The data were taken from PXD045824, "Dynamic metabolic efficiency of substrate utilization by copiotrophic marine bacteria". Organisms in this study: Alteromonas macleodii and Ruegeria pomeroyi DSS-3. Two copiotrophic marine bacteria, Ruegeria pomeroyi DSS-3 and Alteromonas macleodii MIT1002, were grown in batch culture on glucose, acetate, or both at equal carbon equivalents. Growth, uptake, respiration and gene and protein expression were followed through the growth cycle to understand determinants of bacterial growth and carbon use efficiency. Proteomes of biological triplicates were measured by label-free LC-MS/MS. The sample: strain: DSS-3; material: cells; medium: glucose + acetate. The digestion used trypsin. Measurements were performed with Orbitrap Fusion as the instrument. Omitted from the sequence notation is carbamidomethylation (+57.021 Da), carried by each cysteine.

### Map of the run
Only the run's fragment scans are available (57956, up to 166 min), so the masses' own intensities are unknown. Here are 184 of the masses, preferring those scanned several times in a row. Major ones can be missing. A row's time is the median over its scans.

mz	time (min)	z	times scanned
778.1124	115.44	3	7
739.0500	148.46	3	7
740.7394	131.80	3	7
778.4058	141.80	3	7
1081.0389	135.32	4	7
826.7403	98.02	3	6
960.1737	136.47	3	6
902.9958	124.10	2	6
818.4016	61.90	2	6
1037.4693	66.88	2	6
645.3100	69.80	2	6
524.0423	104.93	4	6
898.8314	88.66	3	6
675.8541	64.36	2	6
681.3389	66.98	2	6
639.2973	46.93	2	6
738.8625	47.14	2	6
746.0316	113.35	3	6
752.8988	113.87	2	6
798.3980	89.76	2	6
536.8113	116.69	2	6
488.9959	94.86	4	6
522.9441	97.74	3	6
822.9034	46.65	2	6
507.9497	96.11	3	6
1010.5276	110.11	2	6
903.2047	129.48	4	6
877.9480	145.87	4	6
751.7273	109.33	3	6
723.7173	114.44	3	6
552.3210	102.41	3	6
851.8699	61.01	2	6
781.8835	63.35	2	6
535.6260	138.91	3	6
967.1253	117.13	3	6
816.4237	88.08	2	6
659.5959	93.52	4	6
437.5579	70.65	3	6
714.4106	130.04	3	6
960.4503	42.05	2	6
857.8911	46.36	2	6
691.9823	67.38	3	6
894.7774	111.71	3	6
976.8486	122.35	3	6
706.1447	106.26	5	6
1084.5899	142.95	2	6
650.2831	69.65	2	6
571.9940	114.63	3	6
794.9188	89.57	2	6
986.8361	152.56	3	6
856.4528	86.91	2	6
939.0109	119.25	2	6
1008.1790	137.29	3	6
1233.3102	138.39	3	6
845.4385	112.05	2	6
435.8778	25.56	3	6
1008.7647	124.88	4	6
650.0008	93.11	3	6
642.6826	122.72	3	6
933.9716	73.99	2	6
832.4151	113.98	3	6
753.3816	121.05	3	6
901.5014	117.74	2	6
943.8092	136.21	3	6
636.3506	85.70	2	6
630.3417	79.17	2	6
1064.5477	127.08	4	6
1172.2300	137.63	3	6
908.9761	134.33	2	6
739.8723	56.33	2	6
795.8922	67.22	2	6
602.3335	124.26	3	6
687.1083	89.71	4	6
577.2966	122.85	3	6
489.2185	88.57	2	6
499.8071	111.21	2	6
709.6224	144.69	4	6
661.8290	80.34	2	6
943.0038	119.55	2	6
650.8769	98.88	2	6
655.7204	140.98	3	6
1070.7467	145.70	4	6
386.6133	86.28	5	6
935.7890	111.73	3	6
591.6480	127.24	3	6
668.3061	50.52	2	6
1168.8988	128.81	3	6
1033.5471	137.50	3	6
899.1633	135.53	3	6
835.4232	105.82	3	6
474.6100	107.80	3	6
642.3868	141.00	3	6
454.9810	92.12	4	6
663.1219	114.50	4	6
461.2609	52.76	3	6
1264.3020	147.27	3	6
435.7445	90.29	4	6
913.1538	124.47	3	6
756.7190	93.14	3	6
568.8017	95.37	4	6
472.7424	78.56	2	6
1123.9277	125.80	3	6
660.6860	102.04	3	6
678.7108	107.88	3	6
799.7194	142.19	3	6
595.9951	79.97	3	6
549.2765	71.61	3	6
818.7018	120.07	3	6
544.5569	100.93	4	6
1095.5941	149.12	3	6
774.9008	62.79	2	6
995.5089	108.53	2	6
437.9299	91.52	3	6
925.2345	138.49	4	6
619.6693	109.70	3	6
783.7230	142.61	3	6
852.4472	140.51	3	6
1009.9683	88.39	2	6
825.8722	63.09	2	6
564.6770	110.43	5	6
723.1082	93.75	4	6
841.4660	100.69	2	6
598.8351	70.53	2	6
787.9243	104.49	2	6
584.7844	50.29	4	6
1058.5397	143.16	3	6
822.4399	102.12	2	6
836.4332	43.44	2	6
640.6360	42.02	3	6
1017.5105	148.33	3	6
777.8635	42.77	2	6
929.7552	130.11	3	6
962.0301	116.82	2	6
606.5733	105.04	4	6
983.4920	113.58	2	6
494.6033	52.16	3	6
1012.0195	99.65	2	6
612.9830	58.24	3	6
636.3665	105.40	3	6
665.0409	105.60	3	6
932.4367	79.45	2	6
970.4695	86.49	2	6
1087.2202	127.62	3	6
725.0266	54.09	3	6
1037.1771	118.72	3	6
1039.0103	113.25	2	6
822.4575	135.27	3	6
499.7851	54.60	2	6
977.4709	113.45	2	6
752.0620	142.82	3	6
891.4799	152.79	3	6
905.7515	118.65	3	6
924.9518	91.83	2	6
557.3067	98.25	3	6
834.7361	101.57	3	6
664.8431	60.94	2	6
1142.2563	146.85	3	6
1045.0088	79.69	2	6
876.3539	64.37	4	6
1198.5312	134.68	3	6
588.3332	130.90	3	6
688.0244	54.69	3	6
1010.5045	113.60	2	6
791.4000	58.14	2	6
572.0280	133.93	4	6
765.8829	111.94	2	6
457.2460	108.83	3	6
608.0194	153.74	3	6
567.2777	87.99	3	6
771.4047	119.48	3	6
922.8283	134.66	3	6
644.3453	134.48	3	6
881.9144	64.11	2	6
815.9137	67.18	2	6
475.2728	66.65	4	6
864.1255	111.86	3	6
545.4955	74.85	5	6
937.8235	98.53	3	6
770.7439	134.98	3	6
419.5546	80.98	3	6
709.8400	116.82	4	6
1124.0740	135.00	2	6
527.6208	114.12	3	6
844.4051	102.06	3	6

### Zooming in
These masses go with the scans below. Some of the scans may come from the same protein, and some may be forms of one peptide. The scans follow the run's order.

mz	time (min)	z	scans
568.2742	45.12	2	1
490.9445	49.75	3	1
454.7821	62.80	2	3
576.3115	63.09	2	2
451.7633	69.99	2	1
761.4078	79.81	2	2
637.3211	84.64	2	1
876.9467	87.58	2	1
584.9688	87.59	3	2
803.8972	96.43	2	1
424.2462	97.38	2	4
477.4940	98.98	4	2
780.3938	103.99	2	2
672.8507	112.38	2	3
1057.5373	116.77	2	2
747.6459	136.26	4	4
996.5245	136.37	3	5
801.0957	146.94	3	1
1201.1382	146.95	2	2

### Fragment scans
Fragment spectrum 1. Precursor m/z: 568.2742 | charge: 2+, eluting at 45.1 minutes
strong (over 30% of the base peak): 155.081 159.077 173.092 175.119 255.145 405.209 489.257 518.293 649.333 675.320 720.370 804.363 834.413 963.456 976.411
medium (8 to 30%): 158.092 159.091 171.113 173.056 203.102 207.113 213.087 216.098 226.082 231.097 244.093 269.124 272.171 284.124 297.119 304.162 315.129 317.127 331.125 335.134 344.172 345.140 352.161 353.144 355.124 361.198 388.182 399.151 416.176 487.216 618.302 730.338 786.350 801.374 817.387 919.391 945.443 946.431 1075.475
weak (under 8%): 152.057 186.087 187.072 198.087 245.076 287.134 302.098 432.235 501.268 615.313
Candidates:
1. ATENAMITER: almost certain, 99%
Protein: Mycothiol-dependent maleylpyruvate isomerase metal-binding domain-containing protein (SPO0581, Q5LVW4)
Assignments:
- 155.081: b2-18
- 158.092: y1-17
- 173.092: b2
- 175.119: y1
- 186.087: internal NA
- 203.102: internal TE-28
- 213.087: internal TE-18
- 226.082: internal EN-18
- 231.097: internal TE
- 244.093: internal EN
- 284.124: b3-18
- 287.134: y2-17
- 297.119: internal ENA-18
- 304.162: y2
- 315.129: internal ENA
- 317.127: internal NAM
- 345.140: internal TEN
- 388.182: y3-17
- 399.151: b4-17
- 405.209: y3
- 416.176: b4
- 487.216: b5
- 501.268: y4-17
- 518.293: y4
- 649.333: y5
- 720.370: y6
- 817.387: y7-17
- 834.413: y7
- 945.443: y8-18
- 946.431: y8-17
- 963.456: y8
Probable second peptide in the scan: SAGDEGEGAWR (2+), giving b2 159.077, b3 216.098, b4 331.125, y2 361.198, y3 432.235, y4 489.257, y5 618.302, y6 675.320, y7 804.363, y8 919.391, y9 976.411

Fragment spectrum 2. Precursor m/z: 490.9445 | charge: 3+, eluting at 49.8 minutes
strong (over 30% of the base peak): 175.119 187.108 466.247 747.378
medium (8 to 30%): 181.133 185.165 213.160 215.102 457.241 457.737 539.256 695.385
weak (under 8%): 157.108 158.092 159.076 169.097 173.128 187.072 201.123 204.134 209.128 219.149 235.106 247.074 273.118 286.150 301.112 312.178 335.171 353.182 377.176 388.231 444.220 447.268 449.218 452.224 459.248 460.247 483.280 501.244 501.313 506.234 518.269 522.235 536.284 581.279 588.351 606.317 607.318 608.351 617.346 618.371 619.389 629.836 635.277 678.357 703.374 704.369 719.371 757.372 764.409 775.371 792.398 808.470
Candidates:
1. IVVIDPPRHGPDR: highly likely, 90%
Protein: Universal stress protein family protein (SPO3527, Q5LMN6)
Assignments:
- 157.108: y1-18
- 158.092: y1-17
- 175.119: y1
- 185.165: a2
- 213.160: b2
- 273.118: y2-17
- 444.220: y4
- 457.241: y8-18^2
- 457.737: y8-17^2
- 466.247: y8^2
- 581.279: y5
- 629.836: y11^2
- 719.371: y6-18
Probable second peptide in the scan: REYGEEDSLNVR (3+), giving b2 286.150, y3 388.231, b3 449.218, y4 501.313, b4 506.234, y5 588.351, b5 635.277, y6 703.374

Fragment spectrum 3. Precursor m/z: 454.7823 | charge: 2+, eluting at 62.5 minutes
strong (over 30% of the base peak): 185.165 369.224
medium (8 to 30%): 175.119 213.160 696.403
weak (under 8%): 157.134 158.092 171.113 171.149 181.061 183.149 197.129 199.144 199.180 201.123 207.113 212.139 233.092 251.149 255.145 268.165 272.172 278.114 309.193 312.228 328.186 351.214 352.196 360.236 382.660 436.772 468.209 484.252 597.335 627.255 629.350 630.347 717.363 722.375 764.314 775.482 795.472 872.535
Candidates:
1. IVVIDPPR: almost certain, 99%
Protein: Universal stress protein family protein (SPO3527, Q5LMN6)
Assignments:
- 158.092: y1-17
- 171.149: internal VV-28
- 175.119: y1
- 185.165: a2
- 199.144: internal VV
- 213.160: b2
- 255.145: y2-17
- 272.172: y2
- 312.228: b3
- 328.186: internal VID
- 351.214: y3-18
- 352.196: y3-17
- 369.224: y3
- 484.252: y4
- 597.335: y5
- 696.403: y6
- 795.472: y7

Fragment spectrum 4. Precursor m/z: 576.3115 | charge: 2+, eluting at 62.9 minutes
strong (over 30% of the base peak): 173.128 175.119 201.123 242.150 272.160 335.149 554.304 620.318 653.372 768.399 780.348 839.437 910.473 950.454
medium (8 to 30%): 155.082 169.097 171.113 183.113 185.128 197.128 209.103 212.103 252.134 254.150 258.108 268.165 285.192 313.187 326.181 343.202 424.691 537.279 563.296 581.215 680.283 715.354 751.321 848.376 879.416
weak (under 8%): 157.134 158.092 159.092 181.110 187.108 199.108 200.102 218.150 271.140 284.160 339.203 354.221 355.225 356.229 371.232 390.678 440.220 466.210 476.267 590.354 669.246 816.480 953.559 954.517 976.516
Candidates:
1. AGLAADVPNPAR: almost certain, 99%
Protein: 3-hydroxyacyl-CoA dehydrogenase, type II (SPO2487, Q5LQK2)
Assignments:
- 158.092: y1-17
- 175.119: y1
- 242.150: b3
- 258.108: internal AAD
- 285.192: a4
- 313.187: b4
- 326.181: y3-17
- 537.279: y5-17
- 554.304: y5
- 653.372: y6
- 768.399: y7
- 839.437: y8
- 910.473: y9

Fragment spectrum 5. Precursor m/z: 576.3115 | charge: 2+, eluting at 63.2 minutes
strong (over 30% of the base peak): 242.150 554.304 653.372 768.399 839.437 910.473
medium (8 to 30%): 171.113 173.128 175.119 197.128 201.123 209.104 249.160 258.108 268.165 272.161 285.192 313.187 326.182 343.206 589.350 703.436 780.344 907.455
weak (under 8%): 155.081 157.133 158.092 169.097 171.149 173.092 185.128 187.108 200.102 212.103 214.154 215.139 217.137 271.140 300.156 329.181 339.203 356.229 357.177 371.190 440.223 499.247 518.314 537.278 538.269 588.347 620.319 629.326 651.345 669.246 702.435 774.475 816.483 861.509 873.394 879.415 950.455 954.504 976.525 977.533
Same precursor as scan 4 and at about the same time. Shared peaks include that scan's b3, b4, y1, y5, y6, y7, y8 and y9.
Candidates:
1. AGLAADVPNPAR: almost certain, 99%
Protein: 3-hydroxyacyl-CoA dehydrogenase, type II (SPO2487, Q5LQK2)
Assignments:
- 157.133: internal LA-28
- 158.092: y1-17
- 169.097: internal PA
- 171.113: internal GL
- 175.119: y1
- 185.128: internal LA
- 197.128: internal VP
- 212.103: internal PN
- 214.154: a3
- 242.150: b3
- 258.108: internal AAD
- 285.192: a4
- 313.187: b4
- 326.182: y3-17
- 343.206: y3
- 357.177: internal AADV
- 371.190: internal LAAD
- 440.223: y4-17
- 499.247: b6
- 537.278: y5-17
- 554.304: y5
- 653.372: y6
- 768.399: y7
- 839.437: y8
- 910.473: y9

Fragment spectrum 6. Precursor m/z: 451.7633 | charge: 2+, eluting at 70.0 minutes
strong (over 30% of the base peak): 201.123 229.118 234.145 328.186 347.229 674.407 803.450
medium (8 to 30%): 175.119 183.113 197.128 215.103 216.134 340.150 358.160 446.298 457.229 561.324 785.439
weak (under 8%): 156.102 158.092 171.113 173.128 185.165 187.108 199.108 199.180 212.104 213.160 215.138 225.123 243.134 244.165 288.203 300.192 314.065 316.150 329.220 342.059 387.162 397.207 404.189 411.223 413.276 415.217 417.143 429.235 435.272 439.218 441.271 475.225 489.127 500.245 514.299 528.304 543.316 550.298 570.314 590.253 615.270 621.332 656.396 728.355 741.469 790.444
Candidates:
1. VEIDVLSK: almost certain, 99%
Protein: Universal stress protein family protein (SPO3527, Q5LMN6)
Assignments:
- 185.165: internal VL-28
- 187.108: internal DV-28
- 201.123: a2
- 213.160: internal VL
- 215.103: internal DV
- 215.138: y4-17^2
- 216.134: y2-18
- 225.123: internal EI-18
- 229.118: b2
- 234.145: y2
- 243.134: internal EI
- 300.192: internal VLS
- 328.186: internal IDV
- 329.220: y3-18
- 340.150: internal EID-18
- 347.229: y3
- 358.160: internal EID
- 415.217: internal DVLS
- 429.235: a4
- 439.218: b4-18
- 441.271: internal IDVL
- 446.298: y4
- 457.229: b4
- 543.316: y5-18
- 561.324: y5
- 656.396: y6-18
- 674.407: y6
- 785.439: y7-18
- 803.450: y7

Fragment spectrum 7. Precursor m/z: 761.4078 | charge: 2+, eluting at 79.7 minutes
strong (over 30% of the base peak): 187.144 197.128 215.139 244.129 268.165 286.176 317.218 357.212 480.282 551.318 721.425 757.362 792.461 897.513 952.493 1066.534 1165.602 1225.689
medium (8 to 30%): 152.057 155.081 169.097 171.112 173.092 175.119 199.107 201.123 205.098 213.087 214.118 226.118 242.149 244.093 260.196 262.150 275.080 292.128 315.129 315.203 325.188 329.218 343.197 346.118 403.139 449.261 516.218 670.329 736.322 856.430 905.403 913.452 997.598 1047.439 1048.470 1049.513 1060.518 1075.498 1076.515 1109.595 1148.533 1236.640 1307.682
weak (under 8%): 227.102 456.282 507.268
Candidates:
1. ITAAVNCAGIAYGIK: almost certain, 99%
Protein: 3-hydroxyacyl-CoA dehydrogenase, type II (SPO2487, Q5LQK2)
Assignments:
- 155.081: internal TA-18
- 171.112: internal AV
- 173.092: internal TA
- 187.144: a2
- 197.128: b2-18
- 214.118: internal VN
- 215.139: b2
- 226.118: internal TAA-18
- 242.149: internal AAV
- 244.129: internal TAA
- 260.196: y2
- 268.165: b3-18
- 275.080: internal NC
- 286.176: b3
- 292.128: internal AYG
- 317.218: y3
- 329.218: a4
- 343.197: internal TAAV
- 346.118: internal NCA
- 357.212: b4
- 403.139: internal NCAG
- 456.282: b5
- 480.282: y4
- 551.318: y5
- 721.425: y7
- 792.461: y8
- 952.493: y9
- 1049.513: y10-17
- 1066.534: y10
- 1165.602: y11
- 1236.640: y12
- 1307.682: y13

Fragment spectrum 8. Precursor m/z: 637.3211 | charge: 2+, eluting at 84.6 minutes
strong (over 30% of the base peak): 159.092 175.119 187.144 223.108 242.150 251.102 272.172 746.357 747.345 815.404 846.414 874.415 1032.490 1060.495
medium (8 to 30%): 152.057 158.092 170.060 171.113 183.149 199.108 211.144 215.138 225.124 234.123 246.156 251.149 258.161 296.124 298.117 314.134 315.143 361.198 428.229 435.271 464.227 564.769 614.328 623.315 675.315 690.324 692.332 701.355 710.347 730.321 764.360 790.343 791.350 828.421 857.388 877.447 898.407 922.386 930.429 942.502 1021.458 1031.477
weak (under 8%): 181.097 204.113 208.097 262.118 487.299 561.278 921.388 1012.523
Candidates:
1. LQWVGPEMSAR: almost certain, 99%
Protein: Mycothiol-dependent maleylpyruvate isomerase metal-binding domain-containing protein (SPO0581, Q5LVW4)
Assignments:
- 158.092: y1-17
- 159.092: Imm-W
- 175.119: y1
- 225.124: b2-17
- 242.150: b2
- 246.156: y2
- 428.229: b3
- 464.227: y4
- 690.324: y6
- 730.321: y7-17
- 747.345: y7
- 846.414: y8
- 1032.490: y9
Probable second peptide in the scan: HLETAASMGLADVVQDPR (3+), giving b2 251.149, y2 272.172, y5 614.328, b6 623.315, b7 710.347, y7 828.421, b9 898.407

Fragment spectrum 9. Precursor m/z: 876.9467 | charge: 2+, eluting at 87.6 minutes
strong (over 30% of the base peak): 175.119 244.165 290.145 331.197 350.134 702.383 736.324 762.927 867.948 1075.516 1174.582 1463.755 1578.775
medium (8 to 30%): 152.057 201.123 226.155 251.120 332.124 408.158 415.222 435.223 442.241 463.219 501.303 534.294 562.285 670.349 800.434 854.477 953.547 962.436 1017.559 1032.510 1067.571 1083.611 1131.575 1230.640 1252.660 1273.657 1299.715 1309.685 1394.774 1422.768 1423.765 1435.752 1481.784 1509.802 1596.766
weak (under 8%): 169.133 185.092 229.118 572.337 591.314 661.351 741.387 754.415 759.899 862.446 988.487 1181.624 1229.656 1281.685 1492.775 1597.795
Candidates:
1. FSDLVVLSRPYGEDR: almost certain, 99%
Protein: Universal stress protein family protein (SPO3527, Q5LMN6)
Assignments:
- 175.119: y1
- 201.123: internal LS
- 229.118: internal DL
- 290.145: y2
- 332.124: b3-18
- 350.134: b3
- 435.223: a4
- 463.219: b4
- 534.294: a5
- 562.285: b5
- 661.351: b6
- 702.383: y12^2
- 736.324: y6
- 759.899: y13^2
- 867.948: p-18^2
- 962.436: y8-17
- 1075.516: y9-17
- 1174.582: y10-17
- 1273.657: y11-17
- 1435.752: a13
- 1463.755: b13
- 1578.775: b14

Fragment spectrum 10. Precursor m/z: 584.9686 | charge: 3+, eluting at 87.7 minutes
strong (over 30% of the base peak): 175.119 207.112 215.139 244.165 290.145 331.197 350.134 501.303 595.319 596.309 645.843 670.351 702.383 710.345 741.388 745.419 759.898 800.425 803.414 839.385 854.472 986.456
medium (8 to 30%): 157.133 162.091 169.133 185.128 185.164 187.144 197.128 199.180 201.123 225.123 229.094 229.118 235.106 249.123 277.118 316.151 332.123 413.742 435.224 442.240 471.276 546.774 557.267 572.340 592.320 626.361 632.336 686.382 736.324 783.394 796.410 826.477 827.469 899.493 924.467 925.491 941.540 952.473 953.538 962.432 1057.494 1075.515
The same neutral mass as scan 9, at another charge and at about the same time. Recurring here: that scan's b3, y1, y2, y6, y12^2 and y13^2.
Candidates:
1. FSDLVVLSRPYGEDR: almost certain, 99%
Protein: Universal stress protein family protein (SPO3527, Q5LMN6)
Assignments:
- 175.119: y1
- 207.112: a2
- 235.106: b2
- 290.145: y2
- 316.151: internal SDL
- 332.123: b3-18
- 350.134: b3
- 546.774: y9^2
- 596.309: y10^2
- 645.843: y11^2
- 702.383: y12^2
- 736.324: y6
- 759.898: y13^2
- 803.414: y14^2
- 962.432: y8-17
- 1075.515: y9-17
Probable second peptide in the scan: LAFEDSFVSR (2+), giving b2 185.128, y5 595.319, y6 710.345, y7 839.385, y8 986.456, y9 1057.494

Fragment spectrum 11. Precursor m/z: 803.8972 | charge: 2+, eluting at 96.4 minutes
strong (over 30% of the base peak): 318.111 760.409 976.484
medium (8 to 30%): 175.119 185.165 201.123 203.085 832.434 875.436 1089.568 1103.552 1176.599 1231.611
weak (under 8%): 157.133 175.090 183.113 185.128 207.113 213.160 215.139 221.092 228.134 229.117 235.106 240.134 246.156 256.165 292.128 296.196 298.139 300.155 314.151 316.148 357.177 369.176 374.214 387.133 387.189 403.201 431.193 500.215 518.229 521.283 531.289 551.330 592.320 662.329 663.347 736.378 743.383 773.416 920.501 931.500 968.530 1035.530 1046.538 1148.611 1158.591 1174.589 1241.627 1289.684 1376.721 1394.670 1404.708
Candidates:
1. MADLSLTDPAAFQAR: almost certain, 99%
Protein: Mycothiol-dependent maleylpyruvate isomerase metal-binding domain-containing protein (SPO0581, Q5LVW4)
Assignments:
- 175.090: a2
- 175.119: y1
- 183.113: internal LS-18
- 201.123: internal LS
- 203.085: b2
- 215.139: internal LT
- 229.117: internal DL
- 240.134: internal PAA
- 246.156: y2
- 298.139: internal DLS-18
- 300.155: internal ADL
- 316.148: internal DLS
- 318.111: b3
- 374.214: y3
- 387.189: internal ADLS
- 403.201: a4
- 431.193: b4
- 500.215: b5-18
- 518.229: b5
- 521.283: y4
- 592.320: y5
- 743.383: y7-17
- 760.409: y7
- 875.436: y8
- 976.484: y9
- 1089.568: y10
- 1158.591: y11-18
- 1176.599: y11
- 1289.684: y12
- 1404.708: y13
Probable second peptide in the scan: LVYGAGDVGLMGEVAR (2+), giving b2 213.160, y5 531.289, y6 662.329, y8 832.434, y9 931.500, y11 1103.552, y12 1174.589, y13 1231.611, y14 1394.670

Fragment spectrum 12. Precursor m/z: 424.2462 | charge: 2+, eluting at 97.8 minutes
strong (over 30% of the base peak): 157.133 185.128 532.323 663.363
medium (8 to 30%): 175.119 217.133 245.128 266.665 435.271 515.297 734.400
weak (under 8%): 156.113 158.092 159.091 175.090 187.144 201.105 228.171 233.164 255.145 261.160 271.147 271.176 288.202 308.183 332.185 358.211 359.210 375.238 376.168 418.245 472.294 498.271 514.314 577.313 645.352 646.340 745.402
Candidates:
1. LAMPFLR: almost certain, 99%
Protein: Universal stress protein family protein (SPO3527, Q5LMN6)
Assignments:
- 157.133: a2
- 158.092: y1-17
- 175.119: y1
- 185.128: b2
- 217.133: internal PF-28
- 233.164: internal FL-28
- 245.128: internal PF
- 261.160: internal FL
- 266.665: y4^2
- 271.176: y2-17
- 288.202: y2
- 332.185: y5^2
- 358.211: internal PFL
- 376.168: internal MPF
- 418.245: y3-17
- 435.271: y3
- 514.314: y4-18
- 515.297: y4-17
- 532.323: y4
- 646.340: y5-17
- 663.363: y5
- 734.400: y6

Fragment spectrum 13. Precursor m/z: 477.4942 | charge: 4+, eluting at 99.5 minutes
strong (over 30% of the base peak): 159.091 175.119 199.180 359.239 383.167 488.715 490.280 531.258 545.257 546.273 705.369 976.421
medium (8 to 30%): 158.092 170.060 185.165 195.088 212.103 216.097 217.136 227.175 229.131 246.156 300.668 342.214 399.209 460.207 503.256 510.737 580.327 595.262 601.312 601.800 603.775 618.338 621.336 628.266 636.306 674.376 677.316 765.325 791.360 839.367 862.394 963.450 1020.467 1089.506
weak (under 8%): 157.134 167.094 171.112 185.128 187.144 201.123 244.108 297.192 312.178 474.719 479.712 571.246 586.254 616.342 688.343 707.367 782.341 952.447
Candidates:
1. HGPDRSDPGGLLSQMLAR: almost certain, 99%
Protein: Universal stress protein family protein (SPO3527, Q5LMN6)
Assignments:
- 157.134: internal LA-28
- 158.092: y1-17
- 167.094: a2
- 171.112: internal GL
- 175.119: y1
- 185.128: internal LA
- 195.088: b2
- 201.123: internal LS
- 212.103: internal PGG
- 216.097: internal SQ
- 229.131: y2-17
- 246.156: y2
- 342.214: y3-17
- 359.239: y3
- 383.167: b7^2
- 460.207: b9^2
- 479.712: b10-18^2
- 488.715: b10^2
- 490.280: y4
- 545.257: b11^2
- 571.246: internal PDRSD
- 601.312: y5-17
- 601.800: b12^2
- 618.338: y5
- 636.306: b13-18^2
- 688.343: y6-17
- 705.369: y6
- 765.325: b7
- 976.421: b10
- 1089.506: b11
Probable second peptide in the scan: LLWGTANMFSHR (3+), giving b2 227.175, y2 312.178, y3 399.209, y5 677.316, y6 791.360, y7 862.394, y8 963.450, y9 1020.467

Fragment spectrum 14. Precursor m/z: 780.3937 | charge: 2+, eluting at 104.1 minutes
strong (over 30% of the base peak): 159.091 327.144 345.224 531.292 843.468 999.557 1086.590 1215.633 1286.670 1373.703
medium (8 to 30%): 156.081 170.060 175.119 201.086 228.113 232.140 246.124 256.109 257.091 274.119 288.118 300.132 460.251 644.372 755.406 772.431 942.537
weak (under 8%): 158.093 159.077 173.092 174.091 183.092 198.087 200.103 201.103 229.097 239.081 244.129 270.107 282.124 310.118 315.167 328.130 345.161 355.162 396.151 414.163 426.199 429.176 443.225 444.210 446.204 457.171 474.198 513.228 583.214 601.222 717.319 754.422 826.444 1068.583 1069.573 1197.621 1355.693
Candidates:
1. WSAESGVAQIADLGR: almost certain, 99%
Protein: Universal stress protein family protein (SPO3527, Q5LMN6)
Assignments:
- 158.093: y1-17
- 159.077: internal SA
- 159.091: Imm-W
- 173.092: internal AE-28
- 175.119: y1
- 200.103: internal AQ
- 201.086: internal AE
- 232.140: y2
- 244.129: internal SGV
- 246.124: a2
- 256.109: b2-18
- 270.107: internal SAE-18
- 274.119: b2
- 288.118: internal SAE
- 315.167: internal SGVA
- 327.144: b3-18
- 345.224: y3
- 443.225: y4-17
- 446.204: a4
- 460.251: y4
- 474.198: b4
- 531.292: y5
- 644.372: y6
- 717.319: b7
- 754.422: y7-18
- 755.406: y7-17
- 772.431: y7
- 826.444: y8-17
- 843.468: y8
- 942.537: y9
- 999.557: y10
- 1068.583: y11-18
- 1069.573: y11-17
- 1086.590: y11
- 1197.621: y12-18
- 1215.633: y12
- 1286.670: y13
- 1355.693: y14-18
- 1373.703: y14

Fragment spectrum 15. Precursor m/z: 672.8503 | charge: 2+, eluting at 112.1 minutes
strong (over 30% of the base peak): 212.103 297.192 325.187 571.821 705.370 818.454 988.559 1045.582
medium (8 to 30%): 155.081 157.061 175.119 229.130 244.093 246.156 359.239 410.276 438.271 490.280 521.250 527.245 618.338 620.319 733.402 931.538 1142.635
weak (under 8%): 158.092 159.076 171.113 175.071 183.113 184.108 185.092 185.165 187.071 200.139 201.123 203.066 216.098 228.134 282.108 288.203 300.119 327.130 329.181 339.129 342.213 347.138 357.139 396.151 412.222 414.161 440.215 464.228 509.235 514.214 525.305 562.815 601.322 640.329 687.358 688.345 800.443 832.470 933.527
Relative to scan 13, this peptide measures about 562.26 Da lighter. Shared peaks include that scan's y1, y2, y3, y4, y5 and y6. Shifted by that mass: scan 13's b7 to 203.066 (b2 here), b10 to 414.161 (b5 here), b11 to 527.245 (b6 here).
Candidates:
1. SDPGGLLSQMLAR: almost certain, 99%
Protein: Universal stress protein family protein (SPO3527, Q5LMN6)
Assignments:
- 155.081: internal PG
- 158.092: y1-17
- 171.113: internal GL
- 175.071: a2
- 175.119: y1
- 183.113: internal LS-18
- 201.123: internal LS
- 203.066: b2
- 212.103: internal PGG
- 216.098: internal SQ
- 228.134: internal GGL
- 229.130: y2-17
- 246.156: y2
- 282.108: b3-18
- 300.119: b3
- 325.187: internal PGGL
- 327.130: internal DPGG
- 329.181: internal LSQ
- 339.129: b4-18
- 342.213: y3-17
- 347.138: internal SQM
- 357.139: b4
- 359.239: y3
- 396.151: b5-18
- 414.161: b5
- 438.271: internal PGGLL
- 490.280: y4
- 509.235: b6-18
- 525.305: internal PGGLLS
- 527.245: b6
- 562.815: y11-18^2
- 571.821: y11^2
- 618.338: y5
- 640.329: b7
- 687.358: y6-18
- 688.345: y6-17
- 705.370: y6
- 800.443: y7-18
- 818.454: y7
- 931.538: y8
- 988.559: y9
- 1045.582: y10
- 1142.635: y11
Probable second peptide in the scan: DAGISPSDVDEVVLVGGMTR (3+), giving b2 187.071, b3 244.093, y4 464.228, y5 521.250, y6 620.319, y7 733.402, y8 832.470

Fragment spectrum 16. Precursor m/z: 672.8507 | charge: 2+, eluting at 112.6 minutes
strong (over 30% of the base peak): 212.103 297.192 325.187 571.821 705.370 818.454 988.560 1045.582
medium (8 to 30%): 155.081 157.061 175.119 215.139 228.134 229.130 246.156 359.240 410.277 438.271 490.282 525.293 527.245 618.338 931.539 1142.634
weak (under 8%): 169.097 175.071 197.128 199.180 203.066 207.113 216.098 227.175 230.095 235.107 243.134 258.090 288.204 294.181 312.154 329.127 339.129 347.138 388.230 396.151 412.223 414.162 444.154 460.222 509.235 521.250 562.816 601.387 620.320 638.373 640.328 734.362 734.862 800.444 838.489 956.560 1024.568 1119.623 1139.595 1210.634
The same precursor as scan 15. Shared peaks include scan 15's y5, y6, y7, y8, y9, y10, y11 and y11^2.
Candidates:
1. SDPGGLLSQMLAR: almost certain, 99%
Protein: Universal stress protein family protein (SPO3527, Q5LMN6)
Assignments:
- 155.081: internal PG
- 175.071: a2
- 175.119: y1
- 199.180: internal LL-28
- 203.066: b2
- 212.103: internal PGG
- 216.098: internal SQ
- 227.175: internal LL
- 228.134: internal GGL
- 229.130: y2-17
- 246.156: y2
- 325.187: internal PGGL
- 329.127: internal SQM-18
- 339.129: b4-18
- 347.138: internal SQM
- 359.240: y3
- 396.151: b5-18
- 414.162: b5
- 438.271: internal PGGLL
- 460.222: internal LSQM
- 490.282: y4
- 509.235: b6-18
- 527.245: b6
- 562.816: y11-18^2
- 571.821: y11^2
- 618.338: y5
- 640.328: b7
- 705.370: y6
- 800.444: y7-18
- 818.454: y7
- 931.539: y8
- 988.560: y9
- 1045.582: y10
- 1142.634: y11
Probable second peptide in the scan: ELSFAPCADWSLLHAAAR (3+), giving b2 243.134, y4 388.230, y6 638.373, y8 838.489, y9 1024.568, y10 1139.595, y11 1210.634

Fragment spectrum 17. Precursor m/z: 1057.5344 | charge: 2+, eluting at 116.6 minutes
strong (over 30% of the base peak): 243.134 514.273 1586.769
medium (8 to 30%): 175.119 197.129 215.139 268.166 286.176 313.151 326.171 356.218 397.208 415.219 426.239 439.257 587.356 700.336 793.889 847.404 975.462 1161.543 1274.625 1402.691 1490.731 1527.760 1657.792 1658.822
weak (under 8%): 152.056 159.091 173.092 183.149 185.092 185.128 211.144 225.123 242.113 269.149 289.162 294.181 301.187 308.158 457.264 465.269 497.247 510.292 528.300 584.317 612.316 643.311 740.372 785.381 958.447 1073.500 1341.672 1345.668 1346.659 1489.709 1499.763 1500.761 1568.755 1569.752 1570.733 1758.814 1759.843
Candidates:
1. LELTAPSGALWQFGEPGANR: almost certain, 99%
Protein: Mycothiol-dependent maleylpyruvate isomerase metal-binding domain-containing protein (SPO0581, Q5LVW4)
Assignments:
- 159.091: Imm-W
- 173.092: internal TA
- 175.119: y1
- 185.092: internal PS
- 185.128: internal AL
- 215.139: a2
- 225.123: b2-18
- 242.113: internal PSG
- 243.134: b2
- 268.166: internal LTA-18
- 286.176: internal LTA
- 289.162: y2
- 313.151: internal APSG
- 356.218: b3
- 415.219: internal ELTA
- 439.257: b4-18
- 457.264: b4
- 497.247: y5-17
- 510.292: b5-18
- 514.273: y5
- 528.300: b5
- 612.316: internal PSGALW
- 643.311: y6
- 700.336: y7
- 785.381: y15-17^2
- 793.889: y15^2
- 847.404: y8
- 975.462: y9
- 1161.543: y10
- 1274.625: y11
- 1345.668: y12
- 1402.691: y13
- 1489.709: y14
- 1568.755: y15-18
- 1569.752: y15-17
- 1586.769: y15
- 1657.792: y16

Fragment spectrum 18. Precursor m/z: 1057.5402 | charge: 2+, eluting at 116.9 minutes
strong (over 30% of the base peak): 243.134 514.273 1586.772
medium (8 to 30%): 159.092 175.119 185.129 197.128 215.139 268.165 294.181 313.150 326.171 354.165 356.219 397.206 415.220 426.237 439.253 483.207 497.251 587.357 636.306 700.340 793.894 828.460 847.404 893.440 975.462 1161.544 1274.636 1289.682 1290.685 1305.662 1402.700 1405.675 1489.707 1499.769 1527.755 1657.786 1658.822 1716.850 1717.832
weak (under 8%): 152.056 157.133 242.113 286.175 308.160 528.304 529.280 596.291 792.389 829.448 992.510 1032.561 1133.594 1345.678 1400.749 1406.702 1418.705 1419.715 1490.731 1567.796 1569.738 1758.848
Same precursor as scan 17 and at about the same time. Recurring here: that scan's y10, y11, y12, y13, y14, y15, y15^2 and y16.
Candidates:
1. LELTAPSGALWQFGEPGANR: almost certain, 99%
Protein: Mycothiol-dependent maleylpyruvate isomerase metal-binding domain-containing protein (SPO0581, Q5LVW4)
Assignments:
- 157.133: internal AL-28
- 159.092: Imm-W
- 175.119: y1
- 185.129: internal AL
- 215.139: a2
- 242.113: internal PSG
- 243.134: b2
- 268.165: internal LTA-18
- 286.175: internal LTA
- 313.150: internal APSG
- 356.219: b3
- 415.220: internal ELTA
- 426.237: internal PSGAL
- 439.253: b4-18
- 497.251: y5-17
- 514.273: y5
- 528.304: b5
- 700.340: y7
- 793.894: y15^2
- 847.404: y8
- 975.462: y9
- 1161.544: y10
- 1274.636: y11
- 1345.678: y12
- 1402.700: y13
- 1489.707: y14
- 1569.738: y15-17
- 1586.772: y15
- 1657.786: y16
- 1758.848: y17

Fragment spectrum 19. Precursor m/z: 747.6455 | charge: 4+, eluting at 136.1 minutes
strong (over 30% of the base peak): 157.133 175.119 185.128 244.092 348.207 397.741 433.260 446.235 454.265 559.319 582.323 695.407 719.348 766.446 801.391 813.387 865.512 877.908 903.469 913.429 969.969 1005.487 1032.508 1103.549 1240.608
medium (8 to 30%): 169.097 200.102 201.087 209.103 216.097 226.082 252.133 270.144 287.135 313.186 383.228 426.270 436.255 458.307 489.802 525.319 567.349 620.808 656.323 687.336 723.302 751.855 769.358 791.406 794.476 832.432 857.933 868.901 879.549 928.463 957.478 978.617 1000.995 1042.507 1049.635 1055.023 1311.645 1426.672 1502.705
Candidates:
1. IAPATLAQLVALAEAQDAHAEALCLGVDR: almost certain, 98%
Protein: Universal stress protein family protein (SPO3527, Q5LMN6)
Assignments:
- 157.133: a2
- 169.097: internal AP
- 175.119: y1
- 185.128: b2
- 200.102: internal AQ
- 201.087: internal AE
- 209.103: internal AH
- 216.097: internal QD-28
- 244.092: internal QD
- 252.133: internal PAT-18
- 270.144: internal PAT
- 313.186: internal LAQ
- 383.228: internal PATL
- 426.270: a5
- 436.255: b5-18
- 446.235: y4
- 454.265: b5
- 559.319: y5
- 567.349: b6
- 582.323: internal PATLAQ
- 620.808: y11^2
- 656.323: y12^2
- 719.348: y6
- 766.446: b8
- 769.358: y14-17^2
- 813.387: y15^2
- 832.432: y7
- 868.901: y16-18^2
- 877.908: y16^2
- 903.469: y8
- 913.429: y17^2
- 969.969: y18^2
- 1005.487: y19^2
- 1032.508: y9
- 1049.635: b11
- 1055.023: y20^2
- 1103.549: y10
- 1240.608: y11
- 1311.645: y12
- 1426.672: y13

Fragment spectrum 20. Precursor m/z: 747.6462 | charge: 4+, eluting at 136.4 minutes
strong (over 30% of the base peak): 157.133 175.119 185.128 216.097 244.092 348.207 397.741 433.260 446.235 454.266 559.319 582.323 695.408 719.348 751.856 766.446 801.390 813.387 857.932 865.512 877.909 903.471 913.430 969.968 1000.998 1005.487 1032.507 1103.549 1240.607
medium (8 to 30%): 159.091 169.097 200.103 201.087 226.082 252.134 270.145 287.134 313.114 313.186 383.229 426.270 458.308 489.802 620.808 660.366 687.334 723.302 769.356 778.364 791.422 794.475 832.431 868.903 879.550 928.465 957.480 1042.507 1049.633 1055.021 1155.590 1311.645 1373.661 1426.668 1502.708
Same precursor as scan 19 and at about the same time. The peaks in common include scan 19's y12, y13, y15^2, y16^2, y17^2, y18^2, y19^2 and y20^2.
Candidates:
1. IAPATLAQLVALAEAQDAHAEALCLGVDR: almost certain, 99%
Protein: Universal stress protein family protein (SPO3527, Q5LMN6)
Assignments:
- 157.133: a2
- 169.097: internal AP
- 175.119: y1
- 185.128: b2
- 200.103: internal AQ
- 201.087: internal AE
- 216.097: internal QD-28
- 244.092: internal QD
- 252.134: internal PAT-18
- 270.145: internal PAT
- 313.186: internal LAQ
- 383.229: internal PATL
- 426.270: a5
- 446.235: y4
- 454.266: b5
- 559.319: y5
- 582.323: internal PATLAQ
- 620.808: y11^2
- 719.348: y6
- 766.446: b8
- 769.356: y14-17^2
- 813.387: y15^2
- 832.431: y7
- 868.903: y16-18^2
- 877.909: y16^2
- 903.471: y8
- 913.430: y17^2
- 969.968: y18^2
- 1005.487: y19^2
- 1032.507: y9
- 1049.633: b11
- 1055.021: y20^2
- 1103.549: y10
- 1240.607: y11
- 1311.645: y12
- 1426.668: y13

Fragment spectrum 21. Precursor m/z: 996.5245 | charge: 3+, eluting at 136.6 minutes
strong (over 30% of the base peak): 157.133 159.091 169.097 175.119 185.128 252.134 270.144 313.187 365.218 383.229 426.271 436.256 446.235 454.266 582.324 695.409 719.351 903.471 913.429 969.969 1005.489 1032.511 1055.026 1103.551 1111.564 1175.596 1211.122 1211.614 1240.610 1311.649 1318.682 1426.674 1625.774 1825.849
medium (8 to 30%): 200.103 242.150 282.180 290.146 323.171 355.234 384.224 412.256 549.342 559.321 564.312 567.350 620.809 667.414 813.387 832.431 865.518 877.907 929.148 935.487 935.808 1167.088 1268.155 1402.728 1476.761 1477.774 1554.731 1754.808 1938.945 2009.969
The same neutral mass as scan 19, at another charge and at about the same time. Recurring here: scan 19's y12, y13, y15^2, y16^2, y17^2, y18^2, y19^2 and y20^2.
Candidates:
1. IAPATLAQLVALAEAQDAHAEALCLGVDR: almost certain, 98%
Protein: Universal stress protein family protein (SPO3527, Q5LMN6)
Assignments:
- 157.133: a2
- 169.097: internal AP
- 175.119: y1
- 185.128: b2
- 200.103: internal AQ
- 242.150: internal QL
- 252.134: internal PAT-18
- 270.144: internal PAT
- 282.180: b3
- 290.146: y2
- 313.187: internal LAQ
- 355.234: internal VALA
- 383.229: internal PATL
- 412.256: internal AQLV
- 426.271: a5
- 436.256: b5-18
- 446.235: y4
- 454.266: b5
- 549.342: b6-18
- 559.321: y5
- 567.350: b6
- 582.324: internal PATLAQ
- 620.809: y11^2
- 719.351: y6
- 813.387: y15^2
- 832.431: y7
- 877.907: y16^2
- 903.471: y8
- 913.429: y17^2
- 969.969: y18^2
- 1005.489: y19^2
- 1032.511: y9
- 1055.026: y20^2
- 1103.551: y10
- 1111.564: y21^2
- 1167.088: y22-17^2
- 1175.596: y22^2
- 1211.122: y23^2
- 1211.614: y23^2 13C
- 1240.610: y11
- 1311.649: y12
- 1426.674: y13
- 1554.731: y14
- 1625.774: y15
- 1754.808: y16
- 1825.849: y17
- 1938.945: y18
- 2009.969: y19

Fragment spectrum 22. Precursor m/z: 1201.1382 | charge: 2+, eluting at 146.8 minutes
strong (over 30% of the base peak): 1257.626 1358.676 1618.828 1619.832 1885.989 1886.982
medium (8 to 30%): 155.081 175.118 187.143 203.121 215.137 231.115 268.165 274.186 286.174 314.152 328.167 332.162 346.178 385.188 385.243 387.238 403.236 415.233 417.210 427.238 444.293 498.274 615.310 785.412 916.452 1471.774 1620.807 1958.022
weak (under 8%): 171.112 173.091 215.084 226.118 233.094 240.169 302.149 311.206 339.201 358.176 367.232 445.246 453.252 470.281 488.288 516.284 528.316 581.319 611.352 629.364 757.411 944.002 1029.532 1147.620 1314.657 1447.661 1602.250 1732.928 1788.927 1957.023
Candidates:
1. VMTIAPGIFLTPMLMGLPDEVR: almost certain, 99%
Protein: 3-hydroxyacyl-CoA dehydrogenase, type II (SPO2487, Q5LQK2)
Assignments:
- 155.081: internal PG
- 171.112: internal GI
- 175.118: y1
- 187.143: internal TI-28
- 203.121: a2
- 215.084: internal MT-18
- 215.137: internal TI
- 226.118: internal APG
- 231.115: b2
- 233.094: internal MT
- 268.165: internal PGI
- 274.186: y2
- 286.174: internal TIA
- 302.149: internal LMG
- 314.152: b3-18
- 328.167: internal MTI-18
- 332.162: b3
- 339.201: internal IAPG
- 346.178: internal MTI
- 415.233: internal PGIF
- 427.238: b4-18
- 445.246: b4
- 488.288: a5
- 498.274: b5-18
- 516.284: b5
- 528.316: internal PGIFL
- 615.310: y5
- 629.364: internal PGIFLT
- 785.412: y7
- 916.452: y8
- 1029.532: y9
- 1257.626: y11
- 1358.676: y12
- 1618.828: y14
- 1619.832: y14 13C
- 1788.927: y16
- 1885.989: y17
- 1886.982: y17 13C
- 1957.023: y18
- 1958.022: y18 13C

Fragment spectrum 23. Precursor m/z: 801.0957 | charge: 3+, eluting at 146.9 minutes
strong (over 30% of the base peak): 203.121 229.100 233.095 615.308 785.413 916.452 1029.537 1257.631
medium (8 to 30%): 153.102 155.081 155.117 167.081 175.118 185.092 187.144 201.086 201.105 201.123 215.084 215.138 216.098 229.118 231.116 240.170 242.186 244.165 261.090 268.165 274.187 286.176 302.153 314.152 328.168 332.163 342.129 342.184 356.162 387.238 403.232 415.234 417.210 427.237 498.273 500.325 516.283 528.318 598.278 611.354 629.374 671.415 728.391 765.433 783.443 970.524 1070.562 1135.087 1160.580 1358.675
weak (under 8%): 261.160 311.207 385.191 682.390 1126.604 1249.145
The same neutral mass as scan 22, at another charge and at about the same time. Recurring here: scan 22's y1, y2, y5, y7, y8, y9, y11 and y12.
Candidates:
1. VMTIAPGIFLTPMLMGLPDEVR: almost certain, 99%
Protein: 3-hydroxyacyl-CoA dehydrogenase, type II (SPO2487, Q5LQK2)
Assignments:
- 155.081: internal PG
- 175.118: y1
- 187.144: internal TI-28
- 201.105: internal PM-28
- 201.123: internal EV-28
- 203.121: a2
- 215.084: internal MT-18
- 215.138: internal TI
- 229.100: internal PM
- 229.118: internal EV
- 231.116: b2
- 233.095: internal MT
- 261.160: internal IF
- 268.165: internal PGI
- 274.187: y2
- 286.176: internal TIA
- 302.153: internal LMG
- 314.152: b3-18
- 332.163: b3
- 342.129: internal PDE
- 342.184: internal PML
- 403.232: y3
- 415.234: internal PGIF
- 427.237: b4-18
- 498.273: b5-18
- 516.283: b5
- 528.318: internal PGIFL
- 598.278: y5-17
- 615.308: y5
- 728.391: y6
- 765.433: b8-18
- 783.443: b8
- 785.413: y7
- 916.452: y8
- 1029.537: y9
- 1160.580: y10
- 1257.631: y11
- 1358.675: y12

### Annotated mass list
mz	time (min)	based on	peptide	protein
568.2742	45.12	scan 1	ATENAMITER	Mycothiol-dependent maleylpyruvate isomerase metal-binding domain-containing protein (Q5LVW4)
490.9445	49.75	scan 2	IVVIDPPRHGPDR	Universal stress protein family protein (Q5LMN6)
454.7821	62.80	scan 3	IVVIDPPR	Universal stress protein family protein (Q5LMN6)
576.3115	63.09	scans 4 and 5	AGLAADVPNPAR	3-hydroxyacyl-CoA dehydrogenase, type II (Q5LQK2)
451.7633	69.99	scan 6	VEIDVLSK	Universal stress protein family protein (Q5LMN6)
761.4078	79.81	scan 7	ITAAVNCAGIAYGIK	3-hydroxyacyl-CoA dehydrogenase, type II (Q5LQK2)
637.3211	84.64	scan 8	LQWVGPEMSAR	Mycothiol-dependent maleylpyruvate isomerase metal-binding domain-containing protein (Q5LVW4)
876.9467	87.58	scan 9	FSDLVVLSRPYGEDR	Universal stress protein family protein (Q5LMN6)
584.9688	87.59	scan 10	FSDLVVLSRPYGEDR	Universal stress protein family protein (Q5LMN6)
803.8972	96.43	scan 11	MADLSLTDPAAFQAR	Mycothiol-dependent maleylpyruvate isomerase metal-binding domain-containing protein (Q5LVW4)
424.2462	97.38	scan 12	LAMPFLR	Universal stress protein family protein (Q5LMN6)
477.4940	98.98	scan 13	HGPDRSDPGGLLSQMLAR	Universal stress protein family protein (Q5LMN6)
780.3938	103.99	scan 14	WSAESGVAQIADLGR	Universal stress protein family protein (Q5LMN6)
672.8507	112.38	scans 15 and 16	SDPGGLLSQMLAR	Universal stress protein family protein (Q5LMN6)
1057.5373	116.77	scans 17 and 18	LELTAPSGALWQFGEPGANR	Mycothiol-dependent maleylpyruvate isomerase metal-binding domain-containing protein (Q5LVW4)
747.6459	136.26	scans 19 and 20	IAPATLAQLVALAEAQDAHAEALCLGVDR	Universal stress protein family protein (Q5LMN6)
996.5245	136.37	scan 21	IAPATLAQLVALAEAQDAHAEALCLGVDR	Universal stress protein family protein (Q5LMN6)
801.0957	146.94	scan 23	VMTIAPGIFLTPMLMGLPDEVR	3-hydroxyacyl-CoA dehydrogenase, type II (Q5LQK2)
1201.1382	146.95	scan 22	VMTIAPGIFLTPMLMGLPDEVR	3-hydroxyacyl-CoA dehydrogenase, type II (Q5LQK2)

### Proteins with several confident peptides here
- Scans 1, 8, 11, 17 and 18: 4 peptides of Mycothiol-dependent maleylpyruvate isomerase metal-binding domain-containing protein (SPO0581, Q5LVW4). These scans cover residues 50-64, 79-88, 116-126 and 186-205 of its 263 residues.
- Scans 2, 3, 6, 9, 10, 12, 13, 14, 15, 16, 19, 20 and 21: 9 peptides of Universal stress protein family protein (SPO3527, Q5LMN6). These scans cover residues 15-43, 87-101, 109-123, 174-180, 187-212 and 217-224 of its 279 residues.
- Scans 4, 5, 7, 22 and 23: 3 peptides of 3-hydroxyacyl-CoA dehydrogenase, type II (SPO2487, Q5LQK2). These scans cover residues 78-92 and 184-217 of its 251 residues.